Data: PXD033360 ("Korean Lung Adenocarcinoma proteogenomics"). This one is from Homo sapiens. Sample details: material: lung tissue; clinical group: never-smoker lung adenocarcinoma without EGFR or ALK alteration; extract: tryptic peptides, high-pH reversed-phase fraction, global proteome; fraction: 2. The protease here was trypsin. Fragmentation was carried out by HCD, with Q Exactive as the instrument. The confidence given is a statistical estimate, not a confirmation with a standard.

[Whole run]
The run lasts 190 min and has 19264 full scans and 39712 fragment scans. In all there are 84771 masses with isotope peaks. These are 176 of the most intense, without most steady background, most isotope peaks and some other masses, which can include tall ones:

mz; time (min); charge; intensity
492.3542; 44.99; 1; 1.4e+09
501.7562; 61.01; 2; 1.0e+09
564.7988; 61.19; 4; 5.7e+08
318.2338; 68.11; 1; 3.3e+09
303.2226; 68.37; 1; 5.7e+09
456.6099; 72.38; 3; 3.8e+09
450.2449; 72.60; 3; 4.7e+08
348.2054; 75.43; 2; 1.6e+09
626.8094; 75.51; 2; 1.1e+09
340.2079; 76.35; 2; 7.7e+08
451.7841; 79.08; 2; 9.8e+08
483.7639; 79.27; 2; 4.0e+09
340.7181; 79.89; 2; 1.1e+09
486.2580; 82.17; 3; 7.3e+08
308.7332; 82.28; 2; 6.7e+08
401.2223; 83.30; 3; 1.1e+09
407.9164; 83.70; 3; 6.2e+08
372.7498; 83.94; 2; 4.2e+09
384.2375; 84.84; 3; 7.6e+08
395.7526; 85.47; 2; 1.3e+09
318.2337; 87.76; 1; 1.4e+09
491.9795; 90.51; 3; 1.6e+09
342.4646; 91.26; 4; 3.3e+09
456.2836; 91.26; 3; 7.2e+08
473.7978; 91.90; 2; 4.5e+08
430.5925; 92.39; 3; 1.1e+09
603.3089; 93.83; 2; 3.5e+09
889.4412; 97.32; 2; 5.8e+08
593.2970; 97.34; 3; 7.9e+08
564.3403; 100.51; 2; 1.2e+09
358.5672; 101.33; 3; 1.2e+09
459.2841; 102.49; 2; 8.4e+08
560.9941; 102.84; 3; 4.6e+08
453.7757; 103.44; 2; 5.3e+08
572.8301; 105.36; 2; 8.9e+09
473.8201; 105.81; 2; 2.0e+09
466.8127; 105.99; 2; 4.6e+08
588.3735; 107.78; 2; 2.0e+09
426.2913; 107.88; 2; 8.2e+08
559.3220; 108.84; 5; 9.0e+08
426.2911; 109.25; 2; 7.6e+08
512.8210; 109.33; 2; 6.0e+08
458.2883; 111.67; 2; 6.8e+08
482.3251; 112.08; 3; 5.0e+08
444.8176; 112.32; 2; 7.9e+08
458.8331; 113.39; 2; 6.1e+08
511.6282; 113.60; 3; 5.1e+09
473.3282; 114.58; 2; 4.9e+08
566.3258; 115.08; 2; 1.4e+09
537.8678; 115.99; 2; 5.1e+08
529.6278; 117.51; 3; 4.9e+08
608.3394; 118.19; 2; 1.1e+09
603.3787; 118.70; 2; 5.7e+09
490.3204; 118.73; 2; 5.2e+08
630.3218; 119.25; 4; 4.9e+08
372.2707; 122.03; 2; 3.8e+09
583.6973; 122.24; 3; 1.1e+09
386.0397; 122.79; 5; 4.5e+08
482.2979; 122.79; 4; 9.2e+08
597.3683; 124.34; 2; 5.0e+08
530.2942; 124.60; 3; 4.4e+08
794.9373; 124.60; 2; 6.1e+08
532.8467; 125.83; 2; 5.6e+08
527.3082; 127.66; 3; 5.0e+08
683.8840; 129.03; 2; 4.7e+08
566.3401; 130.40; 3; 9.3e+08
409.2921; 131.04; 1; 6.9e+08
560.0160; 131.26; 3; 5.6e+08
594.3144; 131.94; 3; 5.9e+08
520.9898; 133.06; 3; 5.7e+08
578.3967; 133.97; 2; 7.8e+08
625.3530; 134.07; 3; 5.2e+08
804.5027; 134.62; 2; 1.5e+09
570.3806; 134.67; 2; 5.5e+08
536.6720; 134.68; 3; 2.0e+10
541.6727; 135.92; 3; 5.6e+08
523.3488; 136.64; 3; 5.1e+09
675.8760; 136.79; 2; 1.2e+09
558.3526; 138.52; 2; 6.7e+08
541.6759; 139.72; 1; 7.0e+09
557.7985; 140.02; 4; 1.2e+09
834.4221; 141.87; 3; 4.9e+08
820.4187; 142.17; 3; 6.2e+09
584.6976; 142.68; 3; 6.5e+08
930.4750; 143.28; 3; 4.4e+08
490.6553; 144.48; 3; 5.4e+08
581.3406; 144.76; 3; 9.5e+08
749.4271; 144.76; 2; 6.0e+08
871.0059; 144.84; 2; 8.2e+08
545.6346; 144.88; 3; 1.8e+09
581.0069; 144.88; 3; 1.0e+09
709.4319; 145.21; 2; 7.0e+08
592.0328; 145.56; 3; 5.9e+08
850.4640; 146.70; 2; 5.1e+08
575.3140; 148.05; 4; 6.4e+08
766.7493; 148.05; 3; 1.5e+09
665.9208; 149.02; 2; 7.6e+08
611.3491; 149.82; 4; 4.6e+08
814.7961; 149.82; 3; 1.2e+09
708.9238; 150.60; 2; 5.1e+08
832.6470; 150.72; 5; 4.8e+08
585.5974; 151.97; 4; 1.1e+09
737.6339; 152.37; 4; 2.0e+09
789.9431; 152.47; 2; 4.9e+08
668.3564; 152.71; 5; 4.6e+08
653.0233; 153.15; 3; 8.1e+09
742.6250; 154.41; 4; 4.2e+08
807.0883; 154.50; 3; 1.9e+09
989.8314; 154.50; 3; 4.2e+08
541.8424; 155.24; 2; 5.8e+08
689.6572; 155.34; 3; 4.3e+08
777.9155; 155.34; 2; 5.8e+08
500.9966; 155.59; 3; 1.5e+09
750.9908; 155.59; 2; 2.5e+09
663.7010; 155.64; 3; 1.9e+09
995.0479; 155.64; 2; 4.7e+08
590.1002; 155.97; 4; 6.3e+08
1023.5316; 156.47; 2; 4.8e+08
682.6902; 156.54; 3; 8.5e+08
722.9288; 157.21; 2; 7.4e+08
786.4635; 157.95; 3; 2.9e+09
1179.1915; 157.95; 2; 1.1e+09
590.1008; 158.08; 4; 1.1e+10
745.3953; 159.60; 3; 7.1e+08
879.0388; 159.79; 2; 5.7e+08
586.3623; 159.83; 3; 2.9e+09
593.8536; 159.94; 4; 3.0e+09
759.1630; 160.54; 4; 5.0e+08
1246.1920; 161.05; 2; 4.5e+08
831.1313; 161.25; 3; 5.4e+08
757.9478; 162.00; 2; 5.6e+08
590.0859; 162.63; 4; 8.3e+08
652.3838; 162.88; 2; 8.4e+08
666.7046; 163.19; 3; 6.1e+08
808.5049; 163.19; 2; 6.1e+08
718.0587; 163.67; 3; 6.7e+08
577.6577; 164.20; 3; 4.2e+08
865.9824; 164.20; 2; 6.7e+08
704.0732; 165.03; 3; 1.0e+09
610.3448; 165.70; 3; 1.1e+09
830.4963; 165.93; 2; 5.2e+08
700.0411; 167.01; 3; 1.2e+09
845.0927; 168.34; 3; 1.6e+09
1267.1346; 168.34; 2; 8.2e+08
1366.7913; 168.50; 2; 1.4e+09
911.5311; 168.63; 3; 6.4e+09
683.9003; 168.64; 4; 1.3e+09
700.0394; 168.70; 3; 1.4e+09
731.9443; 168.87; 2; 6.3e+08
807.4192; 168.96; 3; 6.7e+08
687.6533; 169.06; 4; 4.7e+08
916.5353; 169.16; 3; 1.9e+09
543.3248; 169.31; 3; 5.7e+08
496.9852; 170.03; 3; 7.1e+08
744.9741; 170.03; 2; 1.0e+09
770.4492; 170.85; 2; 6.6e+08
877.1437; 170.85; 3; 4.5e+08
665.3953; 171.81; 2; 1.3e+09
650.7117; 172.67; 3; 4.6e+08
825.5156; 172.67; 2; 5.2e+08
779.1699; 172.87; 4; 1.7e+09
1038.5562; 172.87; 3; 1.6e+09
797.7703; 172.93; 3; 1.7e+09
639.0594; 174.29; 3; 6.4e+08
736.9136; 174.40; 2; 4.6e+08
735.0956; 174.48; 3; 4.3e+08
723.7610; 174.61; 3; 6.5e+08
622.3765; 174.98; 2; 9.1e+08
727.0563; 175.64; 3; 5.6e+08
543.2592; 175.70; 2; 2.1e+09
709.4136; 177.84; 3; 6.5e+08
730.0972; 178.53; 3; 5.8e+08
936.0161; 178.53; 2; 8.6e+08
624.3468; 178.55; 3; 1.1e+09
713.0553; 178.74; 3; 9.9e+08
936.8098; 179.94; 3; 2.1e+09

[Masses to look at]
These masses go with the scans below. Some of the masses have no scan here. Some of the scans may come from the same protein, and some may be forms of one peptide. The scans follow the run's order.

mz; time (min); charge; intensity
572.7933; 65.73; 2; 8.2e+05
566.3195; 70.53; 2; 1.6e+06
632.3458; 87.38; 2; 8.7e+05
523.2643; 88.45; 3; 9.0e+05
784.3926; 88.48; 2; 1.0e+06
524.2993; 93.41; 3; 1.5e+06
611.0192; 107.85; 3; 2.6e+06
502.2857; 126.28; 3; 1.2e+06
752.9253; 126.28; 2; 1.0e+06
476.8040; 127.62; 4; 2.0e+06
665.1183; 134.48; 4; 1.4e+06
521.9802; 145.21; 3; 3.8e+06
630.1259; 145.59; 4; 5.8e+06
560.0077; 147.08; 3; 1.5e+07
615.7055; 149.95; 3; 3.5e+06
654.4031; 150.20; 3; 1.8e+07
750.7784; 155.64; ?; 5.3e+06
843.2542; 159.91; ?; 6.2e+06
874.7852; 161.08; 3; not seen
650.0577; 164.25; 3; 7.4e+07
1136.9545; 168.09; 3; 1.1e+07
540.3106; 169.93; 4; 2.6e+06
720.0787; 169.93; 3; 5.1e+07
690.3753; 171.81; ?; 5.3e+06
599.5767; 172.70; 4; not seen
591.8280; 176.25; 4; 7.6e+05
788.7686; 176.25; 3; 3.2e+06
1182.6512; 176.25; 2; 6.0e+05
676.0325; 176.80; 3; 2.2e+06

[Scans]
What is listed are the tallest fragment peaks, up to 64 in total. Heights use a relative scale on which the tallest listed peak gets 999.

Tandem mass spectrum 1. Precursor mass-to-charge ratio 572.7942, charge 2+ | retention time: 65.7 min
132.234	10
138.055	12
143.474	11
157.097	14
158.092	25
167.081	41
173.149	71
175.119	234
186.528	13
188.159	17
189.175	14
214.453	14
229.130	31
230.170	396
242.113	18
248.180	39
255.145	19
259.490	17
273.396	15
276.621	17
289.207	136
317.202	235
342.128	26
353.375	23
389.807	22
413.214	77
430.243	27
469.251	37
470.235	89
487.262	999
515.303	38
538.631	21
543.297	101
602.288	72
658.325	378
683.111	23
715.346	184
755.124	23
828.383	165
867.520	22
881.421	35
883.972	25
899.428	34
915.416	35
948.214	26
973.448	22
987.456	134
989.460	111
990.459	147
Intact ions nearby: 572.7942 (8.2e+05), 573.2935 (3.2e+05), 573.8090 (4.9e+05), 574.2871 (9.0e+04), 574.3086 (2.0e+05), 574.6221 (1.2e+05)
Best match: [TMT6plex]-SPEDGPSAR (near certain)
Source protein: Arf-GAP with SH3 domain, ANK repeat and PH domain-containing protein 3 (ASAP3, Q8TDY4)
Peak assignments: 175.119 [y1], 430.243 [y4], 487.262 [y5], 602.288 [y6], 828.383 [y8], 317.202 [b1], 543.297 [b3], 658.325 [b4], 715.346 [b5], 899.428 [b7], 158.092 [y1-NH3], 229.130 [y2-NH3], 413.214 [y4-NH3], 469.251 [y5-H2O], 470.235 [y5-NH3], 881.421 [b7-H2O], 289.207 [a1], 515.303 [a3], 242.113 [int(GPS)], 342.128 [int(PED)], 230.170 [intact tag]

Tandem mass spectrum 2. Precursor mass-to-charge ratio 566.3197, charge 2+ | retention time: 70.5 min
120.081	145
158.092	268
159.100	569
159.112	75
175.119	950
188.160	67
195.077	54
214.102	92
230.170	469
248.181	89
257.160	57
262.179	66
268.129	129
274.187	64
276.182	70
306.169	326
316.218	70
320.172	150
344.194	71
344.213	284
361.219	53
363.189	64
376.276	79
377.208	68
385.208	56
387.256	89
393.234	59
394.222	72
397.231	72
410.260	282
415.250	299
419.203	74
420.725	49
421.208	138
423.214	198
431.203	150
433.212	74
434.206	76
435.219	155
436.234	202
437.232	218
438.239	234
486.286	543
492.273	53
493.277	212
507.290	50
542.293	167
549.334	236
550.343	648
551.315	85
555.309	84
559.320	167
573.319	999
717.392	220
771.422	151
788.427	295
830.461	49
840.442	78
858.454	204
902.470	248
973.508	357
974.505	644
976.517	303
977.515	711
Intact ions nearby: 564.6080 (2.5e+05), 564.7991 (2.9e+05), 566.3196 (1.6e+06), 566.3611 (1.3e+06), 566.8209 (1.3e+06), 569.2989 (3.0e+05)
Best match: [TMT6plex]-NAASPTSVR (near certain)
Source protein: Sideroflexin-2 (SFXN2, Q96NB2)
Peak assignments: 175.119 [y1], 274.187 [y2], 361.219 [y3], 559.320 [y5], 717.392 [y7], 788.427 [y8], 344.213 [b1], 415.250 [b2], 486.286 [b3], 573.319 [b4], 771.422 [b6], 858.454 [b7], 158.092 [y1-NH3], 257.160 [y2-NH3], 344.194 [y3-NH3], 542.293 [y5-NH3], 555.309 [b4-H2O], 840.442 [b7-H2O], 316.218 [a1], 387.256 [a2], 830.461 [a7], 385.208 [int(PTSV)], 230.170 [intact tag]

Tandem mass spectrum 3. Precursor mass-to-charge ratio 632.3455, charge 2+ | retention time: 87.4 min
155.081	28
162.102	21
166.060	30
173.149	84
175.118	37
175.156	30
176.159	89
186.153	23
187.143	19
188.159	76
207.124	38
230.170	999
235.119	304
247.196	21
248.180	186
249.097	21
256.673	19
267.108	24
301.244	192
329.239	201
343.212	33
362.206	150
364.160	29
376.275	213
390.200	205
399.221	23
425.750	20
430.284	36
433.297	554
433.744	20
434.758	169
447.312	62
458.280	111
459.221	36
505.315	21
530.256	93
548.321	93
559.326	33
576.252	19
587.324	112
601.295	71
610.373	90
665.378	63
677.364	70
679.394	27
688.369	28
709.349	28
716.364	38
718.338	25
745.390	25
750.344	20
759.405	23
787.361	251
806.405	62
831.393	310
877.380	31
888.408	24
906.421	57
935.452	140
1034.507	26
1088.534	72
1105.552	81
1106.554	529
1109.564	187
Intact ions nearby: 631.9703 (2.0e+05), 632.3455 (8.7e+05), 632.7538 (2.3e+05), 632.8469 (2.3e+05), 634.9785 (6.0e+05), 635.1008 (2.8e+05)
Best match: [TMT6plex]-VEEEDGK[TMT6plex] (near certain)
Source protein: Solute carrier family 12 member 2 (SLC12A2, P55011)
Peak assignments: 376.275 [y1], 433.297 [y2], 548.321 [y3], 677.364 [y4], 806.405 [y5], 935.452 [y6], 329.239 [b1], 458.280 [b2], 587.324 [b3], 716.364 [b4], 831.393 [b5], 888.408 [b6], 459.221 [y6-H2O 2+], 301.244 [a1], 430.284 [a2], 559.326 [a3], 688.369 [a4], 230.170 [intact tag]

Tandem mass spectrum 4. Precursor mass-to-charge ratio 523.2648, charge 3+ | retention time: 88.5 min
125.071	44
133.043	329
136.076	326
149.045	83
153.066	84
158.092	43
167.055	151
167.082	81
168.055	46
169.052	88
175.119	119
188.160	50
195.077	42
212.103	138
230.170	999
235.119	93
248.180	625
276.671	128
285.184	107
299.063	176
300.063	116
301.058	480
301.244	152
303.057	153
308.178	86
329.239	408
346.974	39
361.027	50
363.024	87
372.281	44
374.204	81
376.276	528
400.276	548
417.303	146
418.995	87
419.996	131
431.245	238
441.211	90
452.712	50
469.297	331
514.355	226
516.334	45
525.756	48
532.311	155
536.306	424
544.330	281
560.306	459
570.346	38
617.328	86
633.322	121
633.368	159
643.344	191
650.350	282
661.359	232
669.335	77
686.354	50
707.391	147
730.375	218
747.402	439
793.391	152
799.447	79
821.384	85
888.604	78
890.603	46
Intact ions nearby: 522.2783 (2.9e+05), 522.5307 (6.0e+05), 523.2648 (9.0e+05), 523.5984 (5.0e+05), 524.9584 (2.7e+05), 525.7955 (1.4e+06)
Best match: [TMT6plex]-VAC[Carbamidomethyl]TC[Carbamidomethyl]PNC[Carbamidomethyl]K[TMT6plex] (near certain)
Source protein: Transcription factor Sp3 (SP3, Q02447)
Peak assignments: 376.276 [y1], 536.306 [y2], 650.350 [y3], 747.402 [y4], 374.204 [y4 2+], 329.239 [b1], 400.276 [b2], 560.306 [b3], 661.359 [b4], 821.384 [b5], 633.322 [y3-NH3], 730.375 [y4-NH3], 643.344 [b4-H2O], 301.244 [a1], 372.281 [a2], 532.311 [a3], 793.391 [a5], 133.043 [Imm-C(cam)], 230.170 [intact tag]

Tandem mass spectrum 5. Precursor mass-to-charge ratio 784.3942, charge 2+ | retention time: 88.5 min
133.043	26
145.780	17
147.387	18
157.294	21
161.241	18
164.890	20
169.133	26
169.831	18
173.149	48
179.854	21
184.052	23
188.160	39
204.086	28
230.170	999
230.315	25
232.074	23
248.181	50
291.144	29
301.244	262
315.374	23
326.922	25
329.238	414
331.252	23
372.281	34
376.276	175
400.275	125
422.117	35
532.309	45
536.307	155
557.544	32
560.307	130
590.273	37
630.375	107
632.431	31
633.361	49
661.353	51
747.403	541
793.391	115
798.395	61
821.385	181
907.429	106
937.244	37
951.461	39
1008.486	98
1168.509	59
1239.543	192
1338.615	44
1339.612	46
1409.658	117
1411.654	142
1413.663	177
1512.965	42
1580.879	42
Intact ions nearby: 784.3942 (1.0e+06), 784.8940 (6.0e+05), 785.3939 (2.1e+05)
The same neutral mass as scan 4, at another charge and at about the same time. The peaks in common include scan 4's b1, b2, b3, b4, b5, y1, y2 and y4.
Best match: [TMT6plex]-VAC[Carbamidomethyl]TC[Carbamidomethyl]PNC[Carbamidomethyl]K[TMT6plex] (near certain)
Source protein: Transcription factor Sp3 (SP3, Q02447)
Peak assignments: 376.276 [y1], 536.307 [y2], 747.403 [y4], 907.429 [y5], 1008.486 [y6], 1168.509 [y7], 1239.543 [y8], 329.238 [b1], 400.275 [b2], 560.307 [b3], 661.353 [b4], 821.385 [b5], 301.244 [a1], 372.281 [a2], 532.309 [a3], 633.361 [a4], 793.391 [a5], 232.074 [int(AC[Carbamidomethyl])], 422.117 [int(C[Carbamidomethyl]TC[Carbamidomethyl])], 133.043 [Imm-C(cam)], 230.170 [intact tag]

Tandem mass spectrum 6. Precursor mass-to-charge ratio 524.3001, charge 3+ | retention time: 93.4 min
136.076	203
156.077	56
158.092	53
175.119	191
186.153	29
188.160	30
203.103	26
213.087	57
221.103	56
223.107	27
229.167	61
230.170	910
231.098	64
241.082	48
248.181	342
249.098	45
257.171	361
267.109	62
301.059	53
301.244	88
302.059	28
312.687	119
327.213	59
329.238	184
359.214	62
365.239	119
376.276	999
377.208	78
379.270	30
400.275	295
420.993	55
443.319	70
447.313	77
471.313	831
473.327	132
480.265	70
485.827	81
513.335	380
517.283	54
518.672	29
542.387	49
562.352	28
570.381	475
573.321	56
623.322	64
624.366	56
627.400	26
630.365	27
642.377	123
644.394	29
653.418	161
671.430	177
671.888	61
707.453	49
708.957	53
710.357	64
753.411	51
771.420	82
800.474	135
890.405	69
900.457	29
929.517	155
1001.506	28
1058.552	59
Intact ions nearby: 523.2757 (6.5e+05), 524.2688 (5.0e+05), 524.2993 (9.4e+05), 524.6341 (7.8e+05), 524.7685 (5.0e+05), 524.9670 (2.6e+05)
Best match: [TMT6plex]-VAAVTEEEHK[TMT6plex] (near certain)
Source protein: Cytosolic non-specific dipeptidase (CNDP2, Q96KP4)
Peak assignments: 376.276 [y1], 513.335 [y2], 257.171 [y2 2+], 642.377 [y3], 771.420 [y4], 900.457 [y5], 1001.506 [y6], 329.238 [b1], 400.275 [b2], 471.313 [b3], 570.381 [b4], 671.430 [b5], 800.474 [b6], 929.517 [b7], 1058.552 [b8], 624.366 [y3-H2O], 312.687 [y3-H2O 2+], 753.411 [y4-H2O], 377.208 [y4-H2O 2+], 653.418 [b5-H2O], 301.244 [a1], 443.319 [a3], 542.387 [a4], 203.103 [int(TE-CO)], 213.087 [int(TE-H2O)], 231.098 [int(TE)], 249.098 [int(EH-H2O)], 267.109 [int(EH)], 230.170 [intact tag]

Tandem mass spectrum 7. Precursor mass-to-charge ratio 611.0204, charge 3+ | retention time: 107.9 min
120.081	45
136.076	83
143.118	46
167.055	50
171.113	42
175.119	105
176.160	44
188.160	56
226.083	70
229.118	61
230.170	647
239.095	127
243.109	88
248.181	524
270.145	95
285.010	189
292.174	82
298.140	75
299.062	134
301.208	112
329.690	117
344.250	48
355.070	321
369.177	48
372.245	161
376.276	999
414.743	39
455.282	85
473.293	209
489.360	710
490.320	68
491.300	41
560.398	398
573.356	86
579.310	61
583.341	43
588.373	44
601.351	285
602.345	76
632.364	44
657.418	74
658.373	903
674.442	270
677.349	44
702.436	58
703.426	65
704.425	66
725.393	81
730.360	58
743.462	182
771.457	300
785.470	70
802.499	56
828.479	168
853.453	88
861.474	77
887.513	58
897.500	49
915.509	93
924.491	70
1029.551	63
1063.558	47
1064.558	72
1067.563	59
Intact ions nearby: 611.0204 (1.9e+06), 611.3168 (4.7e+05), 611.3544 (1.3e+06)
Best match: [TMT6plex]-AATQGLGSNQNALK[TMT6plex] (near certain)
Source protein: Calpain-8 (CAPN8, A6NHC0)
Peak assignments: 376.276 [y1], 489.360 [y2], 560.398 [y3], 674.442 [y4], 802.499 [y5], 301.208 [b1], 372.245 [b2], 473.293 [b3], 601.351 [b4], 658.373 [b5], 771.457 [b6], 828.479 [b7], 915.509 [b8], 1029.551 [b9], 657.418 [y4-NH3], 785.470 [y5-NH3], 455.282 [b3-H2O], 583.341 [b4-H2O], 897.500 [b8-H2O], 344.250 [a2], 573.356 [a4], 743.462 [a6], 887.513 [a8], 143.118 [int(GL-CO)], 171.113 [int(GL)], 243.109 [int(NQ)], 230.170 [intact tag]

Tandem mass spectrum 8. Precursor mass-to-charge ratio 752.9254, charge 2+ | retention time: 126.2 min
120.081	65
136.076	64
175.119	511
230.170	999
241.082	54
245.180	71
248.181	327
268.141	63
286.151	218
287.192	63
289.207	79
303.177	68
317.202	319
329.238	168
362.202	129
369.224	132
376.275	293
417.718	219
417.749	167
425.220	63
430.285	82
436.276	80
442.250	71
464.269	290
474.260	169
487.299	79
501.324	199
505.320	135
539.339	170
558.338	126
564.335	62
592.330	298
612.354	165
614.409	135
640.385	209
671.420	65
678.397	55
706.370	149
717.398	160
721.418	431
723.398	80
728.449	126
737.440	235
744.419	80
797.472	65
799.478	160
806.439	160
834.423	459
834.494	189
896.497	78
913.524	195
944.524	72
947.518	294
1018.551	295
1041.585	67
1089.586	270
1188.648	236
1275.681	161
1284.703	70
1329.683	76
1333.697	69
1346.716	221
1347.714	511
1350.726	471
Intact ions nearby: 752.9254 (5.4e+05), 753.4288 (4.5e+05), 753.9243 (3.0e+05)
Best match: [TMT6plex]-SFQNQIAAIQR (near certain)
Source protein: Integrator complex subunit 1 (INTS1, Q8N201)
Peak assignments: 175.119 [y1], 303.177 [y2], 487.299 [y4], 558.338 [y5], 671.420 [y6], 799.478 [y7], 913.524 [y8], 1041.585 [y9], 1188.648 [y10], 317.202 [b1], 464.269 [b2], 592.330 [b3], 706.370 [b4], 834.423 [b5], 947.518 [b6], 1018.551 [b7], 1089.586 [b8], 286.151 [y2-NH3], 896.497 [y8-NH3], 289.207 [a1], 436.276 [a2], 564.335 [a3], 806.439 [a5], 744.419 [prec-NH3 2+], 120.081 [Imm-F], 230.170 [intact tag]

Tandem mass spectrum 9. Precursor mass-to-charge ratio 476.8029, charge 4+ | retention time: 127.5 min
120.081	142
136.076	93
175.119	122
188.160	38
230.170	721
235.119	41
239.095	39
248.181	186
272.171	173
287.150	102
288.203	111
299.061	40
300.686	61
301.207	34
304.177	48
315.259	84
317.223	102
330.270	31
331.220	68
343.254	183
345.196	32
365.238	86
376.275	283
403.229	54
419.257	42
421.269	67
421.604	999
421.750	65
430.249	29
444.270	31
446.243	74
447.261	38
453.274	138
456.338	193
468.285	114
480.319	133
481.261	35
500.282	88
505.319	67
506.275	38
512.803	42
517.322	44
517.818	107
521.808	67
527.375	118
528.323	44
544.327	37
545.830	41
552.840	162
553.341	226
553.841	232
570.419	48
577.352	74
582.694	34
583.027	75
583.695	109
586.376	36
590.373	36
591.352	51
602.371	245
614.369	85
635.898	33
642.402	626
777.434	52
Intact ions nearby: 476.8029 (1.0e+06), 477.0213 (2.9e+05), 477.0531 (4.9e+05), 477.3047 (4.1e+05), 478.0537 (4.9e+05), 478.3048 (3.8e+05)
Best match: [TMT6plex]-LLADFRK[TMT6plex]PEK[TMT6plex] (near certain)
Source protein: Dedicator of cytokinesis protein 9 (DOCK9, Q9BZ29)
Peak assignments: 376.275 [y1], 505.319 [y2], 602.371 [y3], 480.319 [y4 2+], 421.604 [y6 3+], 343.254 [b1], 456.338 [b2], 527.375 [b3], 642.402 [b4], 315.259 [a1], 304.177 [int(FR)], 120.081 [Imm-F], 230.170 [intact tag]

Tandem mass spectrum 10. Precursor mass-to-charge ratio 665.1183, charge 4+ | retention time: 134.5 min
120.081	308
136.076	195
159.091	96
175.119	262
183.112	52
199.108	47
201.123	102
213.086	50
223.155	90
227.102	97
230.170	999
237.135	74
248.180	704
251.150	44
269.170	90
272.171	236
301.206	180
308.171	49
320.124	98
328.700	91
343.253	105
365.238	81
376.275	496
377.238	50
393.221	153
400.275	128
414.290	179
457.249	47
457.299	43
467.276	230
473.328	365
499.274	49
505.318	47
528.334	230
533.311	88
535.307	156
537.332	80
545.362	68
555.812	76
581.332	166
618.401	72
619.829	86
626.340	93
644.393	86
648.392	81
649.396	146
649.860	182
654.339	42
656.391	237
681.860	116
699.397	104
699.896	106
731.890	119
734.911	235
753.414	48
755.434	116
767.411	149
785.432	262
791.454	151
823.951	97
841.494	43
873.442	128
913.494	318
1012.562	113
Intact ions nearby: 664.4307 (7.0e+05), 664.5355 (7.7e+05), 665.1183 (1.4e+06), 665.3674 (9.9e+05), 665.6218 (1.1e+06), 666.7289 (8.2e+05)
Best match: [TMT6plex]-ALNQEQVIAVHIDNGFM[Oxidation]RK[TMT6plex] (near certain)
Source protein: GMP synthase [glutamine-hydrolyzing] (GMPS, P49915)
Peak assignments: 376.275 [y1], 499.274 [y6 2+], 681.860 [y9 2+], 301.206 [b1], 414.290 [b2], 528.334 [b3], 656.391 [b4], 785.432 [b5], 913.494 [b6], 1012.562 [b7], 467.276 [y6-CH4SO 2+], 649.860 [y9-CH4SO 2+], 308.171 [int(AVH)], 120.081 [Imm-F], 230.170 [intact tag]

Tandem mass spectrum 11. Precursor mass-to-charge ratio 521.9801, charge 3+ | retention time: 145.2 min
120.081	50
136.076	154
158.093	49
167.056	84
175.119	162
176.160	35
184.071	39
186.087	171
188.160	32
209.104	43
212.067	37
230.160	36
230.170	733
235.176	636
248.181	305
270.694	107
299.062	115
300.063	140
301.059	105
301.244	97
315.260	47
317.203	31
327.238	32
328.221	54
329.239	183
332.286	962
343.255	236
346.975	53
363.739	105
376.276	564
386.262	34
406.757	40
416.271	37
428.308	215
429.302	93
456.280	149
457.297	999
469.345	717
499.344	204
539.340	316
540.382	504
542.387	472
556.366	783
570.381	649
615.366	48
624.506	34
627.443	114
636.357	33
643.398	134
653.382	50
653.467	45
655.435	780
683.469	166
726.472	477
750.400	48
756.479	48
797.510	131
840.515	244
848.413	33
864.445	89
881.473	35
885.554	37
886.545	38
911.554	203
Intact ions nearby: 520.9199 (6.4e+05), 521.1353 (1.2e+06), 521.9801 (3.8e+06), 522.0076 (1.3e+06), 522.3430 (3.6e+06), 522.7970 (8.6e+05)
Best match: [TMT6plex]-LNILNNNYK[TMT6plex] (near certain)
Source protein: Apolipoprotein L1 (APOL1, O14791)
Peak assignments: 376.276 [y1], 539.340 [y2], 653.382 [y3], 881.473 [y5], 343.255 [b1], 457.297 [b2], 570.381 [b3], 683.469 [b4], 797.510 [b5], 911.554 [b6], 636.357 [y3-NH3], 750.400 [y4-NH3], 864.445 [y5-NH3], 315.260 [a1], 429.302 [a2], 542.387 [a3], 136.076 [Imm-Y], 230.170 [intact tag]

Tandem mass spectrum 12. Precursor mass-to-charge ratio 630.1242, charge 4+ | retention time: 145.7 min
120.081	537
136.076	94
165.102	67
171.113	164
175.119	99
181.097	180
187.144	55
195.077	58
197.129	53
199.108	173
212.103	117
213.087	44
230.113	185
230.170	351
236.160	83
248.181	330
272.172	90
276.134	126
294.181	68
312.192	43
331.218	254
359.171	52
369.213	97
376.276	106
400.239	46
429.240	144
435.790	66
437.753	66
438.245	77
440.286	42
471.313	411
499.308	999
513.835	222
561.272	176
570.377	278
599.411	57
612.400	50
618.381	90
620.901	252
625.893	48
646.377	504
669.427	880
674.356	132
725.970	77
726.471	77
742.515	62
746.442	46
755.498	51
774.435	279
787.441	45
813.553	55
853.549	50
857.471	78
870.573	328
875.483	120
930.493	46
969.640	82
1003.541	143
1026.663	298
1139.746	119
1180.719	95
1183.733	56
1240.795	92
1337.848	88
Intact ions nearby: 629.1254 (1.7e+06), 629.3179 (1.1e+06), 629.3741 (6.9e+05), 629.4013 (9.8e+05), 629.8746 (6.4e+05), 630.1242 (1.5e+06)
Best match: [TMT6plex]-M[Oxidation]SVFQTQLPTLGVGALK[TMT6plex]PR (near certain)
Source protein: Protein transport protein Sec24A (SEC24A, O95486)
Peak assignments: 175.119 [y1], 272.172 [y2], 742.515 [y4], 813.553 [y5], 870.573 [y6], 435.790 [y6 2+], 969.640 [y7], 1026.663 [y8], 513.835 [y8 2+], 1139.746 [y9], 570.377 [y9 2+], 1240.795 [y10], 620.901 [y10 2+], 1337.848 [y11], 669.427 [y11 2+], 725.970 [y12 2+], 612.400 [y3-NH3], 853.549 [y6-NH3], 400.239 [b2-CH4SO], 499.308 [b3-CH4SO], 646.377 [b4-CH4SO], 774.435 [b5-CH4SO], 875.483 [b6-CH4SO], 1003.541 [b7-CH4SO], 294.181 [int(LPT-H2O)], 312.192 [int(LPT)], 369.213 [int(PTLG)], 599.411 [int(GALK[TMT6plex])], 120.081 [Imm-F], 230.170 [intact tag], 726.471 [y12 2+ 13C]

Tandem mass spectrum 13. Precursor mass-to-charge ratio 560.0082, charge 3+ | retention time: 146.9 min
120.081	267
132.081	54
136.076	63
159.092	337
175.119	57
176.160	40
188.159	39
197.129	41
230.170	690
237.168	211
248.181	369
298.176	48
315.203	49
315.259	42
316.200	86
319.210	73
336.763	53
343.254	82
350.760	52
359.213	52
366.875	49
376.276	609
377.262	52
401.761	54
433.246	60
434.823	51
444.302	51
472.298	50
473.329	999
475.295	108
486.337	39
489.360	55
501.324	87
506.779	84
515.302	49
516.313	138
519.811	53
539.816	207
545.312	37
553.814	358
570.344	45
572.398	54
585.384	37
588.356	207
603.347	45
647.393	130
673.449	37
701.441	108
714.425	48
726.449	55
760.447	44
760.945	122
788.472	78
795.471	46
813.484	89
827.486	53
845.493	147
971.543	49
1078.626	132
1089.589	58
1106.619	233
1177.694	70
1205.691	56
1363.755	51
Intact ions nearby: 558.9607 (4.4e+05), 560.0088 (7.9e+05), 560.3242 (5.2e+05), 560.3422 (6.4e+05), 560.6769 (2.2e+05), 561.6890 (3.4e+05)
Best match: [TMT6plex]-FRPLSFEVPK[TMT6plex] (long shot); alternatively [TMT6plex]-K[TMT6plex]SPGDYVPK[TMT6plex] (long shot)
More than one peptide fits the precursor and some of the fragments.
Peak assignments (first sequence): 376.276 [y1], 473.329 [y2], 237.168 [y2 2+], 572.398 [y3], 701.441 [y4], 1106.619 [b7], 553.814 [b7 2+], 1205.691 [b8], 603.347 [b8 2+], 516.313 [b2-NH3], 726.449 [b4-NH3], 813.484 [b5-NH3], 1089.589 [b7-NH3], 1078.626 [a7], 1177.694 [a8], 197.129 [int(VP)], 298.176 [int(PLS)], 120.081 [Imm-F], 230.170 [intact tag]

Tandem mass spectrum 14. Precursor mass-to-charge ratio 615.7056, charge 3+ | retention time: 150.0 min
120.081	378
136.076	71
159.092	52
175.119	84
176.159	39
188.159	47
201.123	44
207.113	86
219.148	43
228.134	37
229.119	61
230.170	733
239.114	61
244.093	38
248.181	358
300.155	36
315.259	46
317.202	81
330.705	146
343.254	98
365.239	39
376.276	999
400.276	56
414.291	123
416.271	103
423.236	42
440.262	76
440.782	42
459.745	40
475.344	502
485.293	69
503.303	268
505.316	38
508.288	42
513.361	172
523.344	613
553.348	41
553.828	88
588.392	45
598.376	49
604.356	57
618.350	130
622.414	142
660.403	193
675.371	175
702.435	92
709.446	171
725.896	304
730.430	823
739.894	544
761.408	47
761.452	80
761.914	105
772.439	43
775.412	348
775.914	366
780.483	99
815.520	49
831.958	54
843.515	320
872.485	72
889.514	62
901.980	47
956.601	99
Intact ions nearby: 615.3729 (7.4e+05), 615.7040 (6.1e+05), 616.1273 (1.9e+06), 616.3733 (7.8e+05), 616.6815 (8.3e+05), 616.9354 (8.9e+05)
Best match: [TMT6plex]-SVSLNLLQTHFK[TMT6plex] (near certain)
Source protein: Triacylglycerol hydrolase DDHD2 (DDHD2, O94830)
Peak assignments: 376.276 [y1], 523.344 [y2], 660.403 [y3], 330.705 [y3 2+], 761.452 [y4], 889.514 [y5], 317.202 [b1], 416.271 [b2], 503.303 [b3], 730.430 [b5], 843.515 [b6], 956.601 [b7], 872.485 [y5-NH3], 485.293 [b3-H2O], 598.376 [b4-H2O], 702.435 [a5], 815.520 [a6], 201.123 [int(SL)], 228.134 [int(LN)], 239.114 [int(TH)], 120.081 [Imm-F], 230.170 [intact tag]

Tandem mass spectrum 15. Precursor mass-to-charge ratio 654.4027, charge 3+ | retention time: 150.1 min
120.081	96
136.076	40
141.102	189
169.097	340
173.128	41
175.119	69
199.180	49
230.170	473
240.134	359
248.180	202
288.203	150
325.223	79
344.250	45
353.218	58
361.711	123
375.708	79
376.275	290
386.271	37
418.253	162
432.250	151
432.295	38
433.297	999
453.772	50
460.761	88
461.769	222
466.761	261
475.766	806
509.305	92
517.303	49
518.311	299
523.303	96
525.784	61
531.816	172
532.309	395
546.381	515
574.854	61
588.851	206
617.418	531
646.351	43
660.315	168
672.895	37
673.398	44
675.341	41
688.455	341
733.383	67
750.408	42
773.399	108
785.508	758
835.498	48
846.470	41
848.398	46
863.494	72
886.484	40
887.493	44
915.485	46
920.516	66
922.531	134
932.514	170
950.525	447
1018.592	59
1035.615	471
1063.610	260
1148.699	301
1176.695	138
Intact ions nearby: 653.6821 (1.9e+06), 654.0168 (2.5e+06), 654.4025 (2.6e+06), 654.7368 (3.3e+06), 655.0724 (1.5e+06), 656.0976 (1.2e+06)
Best match: [TMT6plex]-RYNSLSILPAALGK[TMT6plex] (near certain)
Source protein: Prostamide/prostaglandin F synthase (PRXL2B, Q8TBF2)
Peak assignments: 376.275 [y1], 433.297 [y2], 546.381 [y3], 617.418 [y4], 688.455 [y5], 785.508 [y6], 386.271 [b1], 750.408 [b4], 375.708 [b4 2+], 863.494 [b5], 432.250 [b5 2+], 950.525 [b6], 475.766 [b6 2+], 1063.610 [b7], 532.309 [b7 2+], 1176.695 [b8], 588.851 [b8 2+], 672.895 [b10 2+], 646.351 [b3-NH3], 733.383 [b4-NH3], 846.470 [b5-NH3], 932.514 [b6-H2O], 466.761 [b6-H2O 2+], 523.303 [b7-H2O 2+], 835.498 [a5], 922.531 [a6], 1035.615 [a7], 1148.699 [a8], 141.102 [int(PA-CO)], 169.097 [int(PA)], 240.134 [int(PAA)], 353.218 [int(LPAA)], 136.076 [Imm-Y], 230.170 [intact tag], 673.398 [b10 2+ 13C]

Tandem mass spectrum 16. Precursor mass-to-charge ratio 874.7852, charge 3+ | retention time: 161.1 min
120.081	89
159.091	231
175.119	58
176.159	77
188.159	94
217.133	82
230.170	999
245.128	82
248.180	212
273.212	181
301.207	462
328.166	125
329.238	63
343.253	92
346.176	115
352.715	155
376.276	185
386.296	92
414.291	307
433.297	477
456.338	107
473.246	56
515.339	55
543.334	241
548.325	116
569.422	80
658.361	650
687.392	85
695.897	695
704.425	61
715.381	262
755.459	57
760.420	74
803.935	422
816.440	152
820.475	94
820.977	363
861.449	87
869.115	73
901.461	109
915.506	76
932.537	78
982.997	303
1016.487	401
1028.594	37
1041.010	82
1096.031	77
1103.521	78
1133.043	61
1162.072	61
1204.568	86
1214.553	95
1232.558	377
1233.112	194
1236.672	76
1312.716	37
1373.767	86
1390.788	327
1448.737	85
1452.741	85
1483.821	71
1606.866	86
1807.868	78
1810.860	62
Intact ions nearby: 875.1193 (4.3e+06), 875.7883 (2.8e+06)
Best match: [TMT6plex]-ALEDGWDSEPFTLVERDGK[TMT6plex] (near certain)
Source protein: Cytosolic non-specific dipeptidase (CNDP2, Q96KP4)
Peak assignments: 376.276 [y1], 433.297 [y2], 548.325 [y3], 704.425 [y4], 352.715 [y4 2+], 932.537 [y6], 1390.788 [y10], 695.897 [y10 2+], 760.420 [y11 2+], 1606.866 [y12], 803.935 [y12 2+], 861.449 [y13 2+], 982.997 [y15 2+], 301.207 [b1], 414.291 [b2], 543.334 [b3], 658.361 [b4], 715.381 [b5], 901.461 [b6], 1016.487 [b7], 1103.521 [b8], 1232.558 [b9], 687.392 [y4-NH3], 816.440 [y5-NH3], 915.506 [y6-NH3], 1028.594 [y7-NH3], 1373.767 [y10-NH3], 1096.031 [y17-H2O 2+], 1214.553 [b9-H2O], 273.212 [a1], 386.296 [a2], 515.339 [a3], 1204.568 [a9], 869.115 [prec-NH3 3+], 217.133 [int(PF-CO)], 245.128 [int(PF)], 328.166 [int(PFT-H2O)], 346.176 [int(PFT)], 120.081 [Imm-F], 159.091 [Imm-W], 230.170 [intact tag]

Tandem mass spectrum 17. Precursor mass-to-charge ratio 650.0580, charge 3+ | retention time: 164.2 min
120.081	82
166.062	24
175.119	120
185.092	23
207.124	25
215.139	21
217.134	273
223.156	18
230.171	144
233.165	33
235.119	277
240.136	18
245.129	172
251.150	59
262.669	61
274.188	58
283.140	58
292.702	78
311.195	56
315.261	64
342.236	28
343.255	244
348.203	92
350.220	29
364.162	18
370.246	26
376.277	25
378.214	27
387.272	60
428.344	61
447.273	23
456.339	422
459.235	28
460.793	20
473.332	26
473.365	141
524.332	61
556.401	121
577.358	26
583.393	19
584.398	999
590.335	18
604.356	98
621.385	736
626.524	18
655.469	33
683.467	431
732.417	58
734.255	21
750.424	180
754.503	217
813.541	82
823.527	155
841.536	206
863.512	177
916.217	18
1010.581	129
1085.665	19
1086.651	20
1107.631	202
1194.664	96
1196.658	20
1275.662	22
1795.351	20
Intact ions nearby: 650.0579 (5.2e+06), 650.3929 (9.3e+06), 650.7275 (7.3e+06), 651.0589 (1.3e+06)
Best match: [TMT6plex]-LLQVASPFLEPHLVR (near certain)
Source protein: Nuclear pore complex protein Nup155 (NUP155, O75694)
Peak assignments: 175.119 [y1], 274.188 [y2], 387.272 [y3], 524.332 [y4], 262.669 [y4 2+], 621.385 [y5], 311.195 [y5 2+], 750.424 [y6], 863.512 [y7], 1010.581 [y8], 1107.631 [y9], 1194.664 [y10], 343.255 [b1], 456.339 [b2], 584.398 [b3], 683.467 [b4], 754.503 [b5], 841.536 [b6], 1085.665 [b8], 370.246 [y3-NH3], 604.356 [y5-NH3], 732.417 [y6-H2O], 823.527 [b6-H2O], 315.261 [a1], 428.344 [a2], 556.401 [a3], 655.469 [a4], 813.541 [a6], 185.092 [int(SP)], 207.124 [int(PH-CO)], 217.134 [int(PF-CO)], 223.156 [int(HL-CO)], 235.119 [int(PH)], 245.129 [int(PF)], 251.150 [int(HL)], 348.203 [int(PHL)], 350.220 [int(HLV)], 364.162 [int(EPH)], 447.273 [int(PHLV)], 120.081 [Imm-F], 230.171 [intact tag]

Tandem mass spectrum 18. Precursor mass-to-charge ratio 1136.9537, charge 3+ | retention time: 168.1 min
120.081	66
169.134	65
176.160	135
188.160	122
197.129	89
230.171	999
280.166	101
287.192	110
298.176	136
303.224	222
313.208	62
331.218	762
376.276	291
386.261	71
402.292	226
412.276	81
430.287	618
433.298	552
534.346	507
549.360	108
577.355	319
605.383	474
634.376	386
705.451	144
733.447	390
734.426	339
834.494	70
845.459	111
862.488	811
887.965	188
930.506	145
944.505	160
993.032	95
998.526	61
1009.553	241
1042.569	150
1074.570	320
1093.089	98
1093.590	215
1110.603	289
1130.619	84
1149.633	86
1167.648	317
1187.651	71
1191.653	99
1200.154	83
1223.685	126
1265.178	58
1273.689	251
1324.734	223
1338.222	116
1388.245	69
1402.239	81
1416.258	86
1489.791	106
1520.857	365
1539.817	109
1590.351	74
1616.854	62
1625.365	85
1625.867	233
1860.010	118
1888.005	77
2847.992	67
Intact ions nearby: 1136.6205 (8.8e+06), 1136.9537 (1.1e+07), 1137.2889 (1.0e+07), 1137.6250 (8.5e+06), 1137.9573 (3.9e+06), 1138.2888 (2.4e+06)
Best match: [TMT6plex]-TVFGVEPDLTREGGSIPVTLTFQEATGK[TMT6plex] selected as M+1 (near certain)
Source protein: Cytosolic non-specific dipeptidase (CNDP2, Q96KP4)
Peak assignments: 376.276 [y1], 433.298 [y2], 534.346 [y3], 605.383 [y4], 734.426 [y5], 1009.553 [y7], 1110.603 [y8], 1223.685 [y9], 1324.734 [y10], 1520.857 [y12], 1167.648 [y20 2+], 1338.222 [y23 2+], 1416.258 [y25 2+], 1489.791 [y26 2+], 331.218 [b1], 430.287 [b2], 577.355 [b3], 634.376 [b4], 733.447 [b5], 862.488 [b6], 1074.570 [b8], 1187.651 [b9], 887.965 [b15 2+], 1888.005 [b16], 944.505 [b16 2+], 993.032 [b17 2+], 1042.569 [b18 2+], 1093.089 [b19 2+], 1149.633 [b20 2+], 1200.154 [b21 2+], 1273.689 [b22 2+], 1402.239 [b24 2+], 845.459 [y6-NH3], 412.276 [b2-H2O], 1191.653 [b21-NH3 2+], 1265.178 [b22-NH3 2+], 303.224 [a1], 402.292 [a2], 549.360 [a3], 705.451 [a5], 834.494 [a6], 1860.010 [a16], 1130.619 [prec-H2O 3+], 169.134 [int(PV-CO)], 197.129 [int(PV)], 280.166 [int(SIP-H2O)], 298.176 [int(SIP)], 120.081 [Imm-F], 230.171 [intact tag], 1093.590 [b19 2+ 13C]

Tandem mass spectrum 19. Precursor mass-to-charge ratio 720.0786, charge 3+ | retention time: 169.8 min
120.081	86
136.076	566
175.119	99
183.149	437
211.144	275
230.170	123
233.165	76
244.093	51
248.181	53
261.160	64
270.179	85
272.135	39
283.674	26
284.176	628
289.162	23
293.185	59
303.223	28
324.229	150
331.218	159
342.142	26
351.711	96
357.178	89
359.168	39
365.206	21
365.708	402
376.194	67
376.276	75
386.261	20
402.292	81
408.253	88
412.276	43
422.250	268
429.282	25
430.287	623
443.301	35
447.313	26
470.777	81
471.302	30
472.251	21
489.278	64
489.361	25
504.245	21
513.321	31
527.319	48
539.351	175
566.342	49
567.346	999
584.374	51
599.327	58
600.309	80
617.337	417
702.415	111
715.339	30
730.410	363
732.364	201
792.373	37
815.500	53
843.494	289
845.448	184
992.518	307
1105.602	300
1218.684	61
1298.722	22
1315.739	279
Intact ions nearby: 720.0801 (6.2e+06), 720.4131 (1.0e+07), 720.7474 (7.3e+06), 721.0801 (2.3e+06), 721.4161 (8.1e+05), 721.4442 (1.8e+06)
Best match: [TMT6plex]-TVHYLPILFIDQLSNR (near certain)
Source protein: Lipid scramblase CLPTM1L (CLPTM1L, Q96KA5)
Peak assignments: 175.119 [y1], 289.162 [y2], 376.194 [y3], 489.278 [y4], 617.337 [y5], 732.364 [y6], 845.448 [y7], 992.518 [y8], 1105.602 [y9], 1218.684 [y10], 1315.739 [y11], 331.218 [b1], 430.287 [b2], 567.346 [b3], 284.176 [b3 2+], 730.410 [b4], 365.708 [b4 2+], 843.494 [b5], 422.250 [b5 2+], 470.777 [b6 2+], 527.319 [b7 2+], 272.135 [y2-NH3], 359.168 [y3-NH3], 472.251 [y4-NH3], 599.327 [y5-H2O], 600.309 [y5-NH3], 715.339 [y6-NH3], 1298.722 [y11-NH3], 412.276 [b2-H2O], 303.223 [a1], 402.292 [a2], 539.351 [a3], 702.415 [a4], 815.500 [a5], 183.149 [int(LP-CO)], 211.144 [int(LP)], 233.165 [int(LF-CO)], 244.093 [int(DQ)], 261.160 [int(LF)], 324.229 [int(LPI)], 357.178 [int(IDQ)], 504.245 [int(FIDQ)], 120.081 [Imm-F], 136.076 [Imm-Y], 230.170 [intact tag]

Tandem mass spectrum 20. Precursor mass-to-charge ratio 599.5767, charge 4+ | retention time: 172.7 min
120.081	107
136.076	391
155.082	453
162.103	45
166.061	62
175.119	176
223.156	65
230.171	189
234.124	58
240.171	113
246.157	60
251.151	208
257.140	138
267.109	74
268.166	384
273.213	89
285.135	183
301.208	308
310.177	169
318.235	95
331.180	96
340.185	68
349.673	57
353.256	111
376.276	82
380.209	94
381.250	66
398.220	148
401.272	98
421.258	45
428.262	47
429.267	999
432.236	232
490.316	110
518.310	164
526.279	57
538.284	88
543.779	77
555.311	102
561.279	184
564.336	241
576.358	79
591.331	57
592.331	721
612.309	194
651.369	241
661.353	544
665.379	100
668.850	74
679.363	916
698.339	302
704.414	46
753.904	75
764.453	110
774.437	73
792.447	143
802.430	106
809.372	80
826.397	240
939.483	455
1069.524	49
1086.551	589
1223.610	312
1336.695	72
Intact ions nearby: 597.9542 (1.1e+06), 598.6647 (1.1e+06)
Best match: [TMT6plex]-AQYSLPGILHFLQHEWAR (near certain)
Source protein: Striatin (STRN, O43815)
Peak assignments: 175.119 [y1], 246.157 [y2], 432.236 [y3], 561.279 [y4], 698.339 [y5], 349.673 [y5 2+], 826.397 [y6], 939.483 [y7], 1086.551 [y8], 543.779 [y8 2+], 1223.610 [y9], 612.309 [y9 2+], 1336.695 [y10], 668.850 [y10 2+], 753.904 [y12 2+], 802.430 [y13 2+], 301.208 [b1], 429.267 [b2], 592.331 [b3], 679.363 [b4], 792.447 [b5], 809.372 [y6-NH3], 1069.524 [y8-NH3], 661.353 [b4-H2O], 774.437 [b5-H2O], 273.213 [a1], 401.272 [a2], 564.336 [a3], 651.369 [a4], 764.453 [a5], 155.082 [int(PG)], 223.156 [int(LH-CO)], 251.151 [int(LH)], 257.140 [int(HF-CO)], 267.109 [int(HE)], 268.166 [int(LPG)], 285.135 [int(HF)], 381.250 [int(LPGI)], 398.220 [int(LHF)], 421.258 [int(GILH)], 518.310 [int(PGILH)], 526.279 [int(HFLQ)], 665.379 [int(PGILHF)], 120.081 [Imm-F], 136.076 [Imm-Y], 230.171 [intact tag]

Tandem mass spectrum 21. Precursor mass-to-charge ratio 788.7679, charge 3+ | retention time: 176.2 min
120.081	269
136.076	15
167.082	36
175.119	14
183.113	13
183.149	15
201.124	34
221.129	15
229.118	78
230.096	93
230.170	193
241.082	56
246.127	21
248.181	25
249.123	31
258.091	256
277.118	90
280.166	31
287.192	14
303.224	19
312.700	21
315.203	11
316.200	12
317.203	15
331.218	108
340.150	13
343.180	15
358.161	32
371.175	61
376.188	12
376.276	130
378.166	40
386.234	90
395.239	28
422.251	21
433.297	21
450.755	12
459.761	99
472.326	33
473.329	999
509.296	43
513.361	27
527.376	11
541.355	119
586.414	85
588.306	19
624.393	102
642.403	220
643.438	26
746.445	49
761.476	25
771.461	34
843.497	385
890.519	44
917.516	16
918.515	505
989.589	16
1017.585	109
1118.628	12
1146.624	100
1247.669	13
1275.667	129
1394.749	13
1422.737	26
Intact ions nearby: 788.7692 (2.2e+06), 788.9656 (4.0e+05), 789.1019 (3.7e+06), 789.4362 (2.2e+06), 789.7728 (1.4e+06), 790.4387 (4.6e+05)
Best match: [TMT6plex]-TPITFEVEEFVPC[Carbamidomethyl]IPK[TMT6plex] (near certain)
Source protein: Dedicator of cytokinesis protein 9 (DOCK9, Q9BZ29)
Peak assignments: 376.276 [y1], 473.329 [y2], 586.414 [y3], 746.445 [y4], 843.497 [y5], 422.251 [y5 2+], 331.218 [b1], 541.355 [b3], 642.403 [b4], 918.515 [b6], 1017.585 [b7], 1146.624 [b8], 1275.667 [b9], 1422.737 [b10], 624.393 [b4-H2O], 771.461 [b5-H2O], 303.224 [a1], 513.361 [a3], 890.519 [a6], 989.589 [a7], 1118.628 [a8], 1247.669 [a9], 1394.749 [a10], 201.124 [int(EV-CO)], 221.129 [int(TF-CO)], 229.118 [int(EV)], 230.096 [int(PC[Carbamidomethyl]-CO)], 249.123 [int(TF)], 258.091 [int(PC[Carbamidomethyl])], 277.118 [int(FE)], 340.150 [int(EVE-H2O)], 358.161 [int(EVE)], 371.175 [int(PC[Carbamidomethyl]I)], 376.188 [int(FEV)], 378.166 [int(TFE)], 588.306 [int(PITFE)], 120.081 [Imm-F], 230.170 [intact tag]

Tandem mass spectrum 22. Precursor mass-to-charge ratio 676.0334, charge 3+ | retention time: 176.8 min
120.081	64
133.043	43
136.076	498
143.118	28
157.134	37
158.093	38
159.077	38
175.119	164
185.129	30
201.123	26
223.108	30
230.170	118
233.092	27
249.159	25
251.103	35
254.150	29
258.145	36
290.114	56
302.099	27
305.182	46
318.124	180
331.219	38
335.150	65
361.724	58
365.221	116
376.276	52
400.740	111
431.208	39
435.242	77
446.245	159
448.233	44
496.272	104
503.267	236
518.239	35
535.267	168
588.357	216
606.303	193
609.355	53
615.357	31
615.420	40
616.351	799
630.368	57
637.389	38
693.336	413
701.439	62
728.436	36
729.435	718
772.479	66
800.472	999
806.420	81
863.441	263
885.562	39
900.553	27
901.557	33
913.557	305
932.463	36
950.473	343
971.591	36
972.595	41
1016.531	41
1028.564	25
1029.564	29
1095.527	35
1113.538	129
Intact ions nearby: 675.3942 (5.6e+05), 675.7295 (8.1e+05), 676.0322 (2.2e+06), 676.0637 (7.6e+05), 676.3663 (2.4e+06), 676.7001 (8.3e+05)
Best match: [TMT6plex]-TDGILALYSGLSASLC[Carbamidomethyl]R (near certain)
Source protein: Mitochondrial dicarboxylate carrier (SLC25A10, Q9UBX3)
Peak assignments: 175.119 [y1], 335.150 [y2], 448.233 [y3], 535.267 [y4], 606.303 [y5], 693.336 [y6], 806.420 [y7], 863.441 [y8], 950.473 [y9], 1113.538 [y10], 331.219 [b1], 446.245 [b2], 503.267 [b3], 616.351 [b4], 729.435 [b5], 800.472 [b6], 913.557 [b7], 158.093 [y1-NH3], 318.124 [y2-NH3], 431.208 [y3-NH3], 518.239 [y4-NH3], 932.463 [y9-H2O], 1095.527 [y10-H2O], 588.357 [a4], 701.439 [a5], 772.479 [a6], 885.562 [a7], 157.134 [int(LA-CO)], 159.077 [int(SA)], 185.129 [int(LA)], 201.123 [int(LS)], 223.108 [int(YS-CO)], 233.092 [int(YS-H2O)], 251.103 [int(YS)], 258.145 [int(SGL)], 133.043 [Imm-C(cam)], 136.076 [Imm-Y], 230.170 [intact tag]

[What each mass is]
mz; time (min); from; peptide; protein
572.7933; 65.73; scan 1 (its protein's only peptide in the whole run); [TMT6plex]-SPEDGPSAR; ASAP3 (rests on one peptide)
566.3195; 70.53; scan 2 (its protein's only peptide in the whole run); [TMT6plex]-NAASPTSVR; SFXN2 (rests on one peptide)
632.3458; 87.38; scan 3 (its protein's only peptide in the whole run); [TMT6plex]-VEEEDGK[TMT6plex]; SLC12A2 (rests on one peptide)
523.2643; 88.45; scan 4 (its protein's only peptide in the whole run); [TMT6plex]-VAC[Carbamidomethyl]TC[Carbamidomethyl]PNC[Carbamidomethyl]K[TMT6plex]; SP3 (rests on one peptide)
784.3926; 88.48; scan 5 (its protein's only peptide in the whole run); [TMT6plex]-VAC[Carbamidomethyl]TC[Carbamidomethyl]PNC[Carbamidomethyl]K[TMT6plex]; SP3 (rests on one peptide)
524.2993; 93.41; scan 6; [TMT6plex]-VAAVTEEEHK[TMT6plex]; CNDP2
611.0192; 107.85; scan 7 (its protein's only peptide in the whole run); [TMT6plex]-AATQGLGSNQNALK[TMT6plex]; CAPN8 (rests on one peptide)
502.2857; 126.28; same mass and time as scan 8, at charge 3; [TMT6plex]-SFQNQIAAIQR; INTS1
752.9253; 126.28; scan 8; [TMT6plex]-SFQNQIAAIQR; INTS1
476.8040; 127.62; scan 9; [TMT6plex]-LLADFRK[TMT6plex]PEK[TMT6plex]; DOCK9
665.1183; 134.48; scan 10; [TMT6plex]-ALNQEQVIAVHIDNGFM[Oxidation]RK[TMT6plex]; GMPS
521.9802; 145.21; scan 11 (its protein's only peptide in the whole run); [TMT6plex]-LNILNNNYK[TMT6plex]; APOL1 (rests on one peptide)
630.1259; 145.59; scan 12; [TMT6plex]-M[Oxidation]SVFQTQLPTLGVGALK[TMT6plex]PR; SEC24A
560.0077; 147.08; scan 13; [TMT6plex]-FRPLSFEVPK[TMT6plex] (only a guess); -
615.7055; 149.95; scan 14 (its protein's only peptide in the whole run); [TMT6plex]-SVSLNLLQTHFK[TMT6plex]; DDHD2 (rests on one peptide)
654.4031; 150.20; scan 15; [TMT6plex]-RYNSLSILPAALGK[TMT6plex]; PRXL2B
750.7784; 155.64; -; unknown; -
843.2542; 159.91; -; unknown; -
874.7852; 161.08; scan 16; [TMT6plex]-ALEDGWDSEPFTLVERDGK[TMT6plex]; CNDP2
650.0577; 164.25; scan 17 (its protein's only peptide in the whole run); [TMT6plex]-LLQVASPFLEPHLVR; NUP155 (rests on one peptide)
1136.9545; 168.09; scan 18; [TMT6plex]-TVFGVEPDLTREGGSIPVTLTFQEATGK[TMT6plex] selected as M+1; CNDP2
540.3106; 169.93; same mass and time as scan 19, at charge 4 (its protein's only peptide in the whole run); [TMT6plex]-TVHYLPILFIDQLSNR; CLPTM1L (rests on one peptide)
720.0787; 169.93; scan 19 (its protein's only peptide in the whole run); [TMT6plex]-TVHYLPILFIDQLSNR; CLPTM1L (rests on one peptide)
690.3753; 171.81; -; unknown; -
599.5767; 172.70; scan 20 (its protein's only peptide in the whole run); [TMT6plex]-AQYSLPGILHFLQHEWAR; STRN (rests on one peptide)
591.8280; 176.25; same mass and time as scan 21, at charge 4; [TMT6plex]-TPITFEVEEFVPC[Carbamidomethyl]IPK[TMT6plex]; DOCK9
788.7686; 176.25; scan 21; [TMT6plex]-TPITFEVEEFVPC[Carbamidomethyl]IPK[TMT6plex]; DOCK9
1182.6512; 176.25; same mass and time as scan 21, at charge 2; [TMT6plex]-TPITFEVEEFVPC[Carbamidomethyl]IPK[TMT6plex]; DOCK9
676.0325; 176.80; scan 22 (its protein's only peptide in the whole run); [TMT6plex]-TDGILALYSGLSASLC[Carbamidomethyl]R; SLC25A10 (rests on one peptide)

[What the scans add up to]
- Scans 6, 16 and 18: 3 peptides of Cytosolic non-specific dipeptidase (CNDP2, Q96KP4). These scans cover residues 106-124, 266-275 and 403-430 of its 475 residues.
- Scans 9 and 21: 2 peptides of Dedicator of cytokinesis protein 9 (DOCK9, Q9BZ29). These scans cover residues 565-574 and 616-631 of its 2069 residues.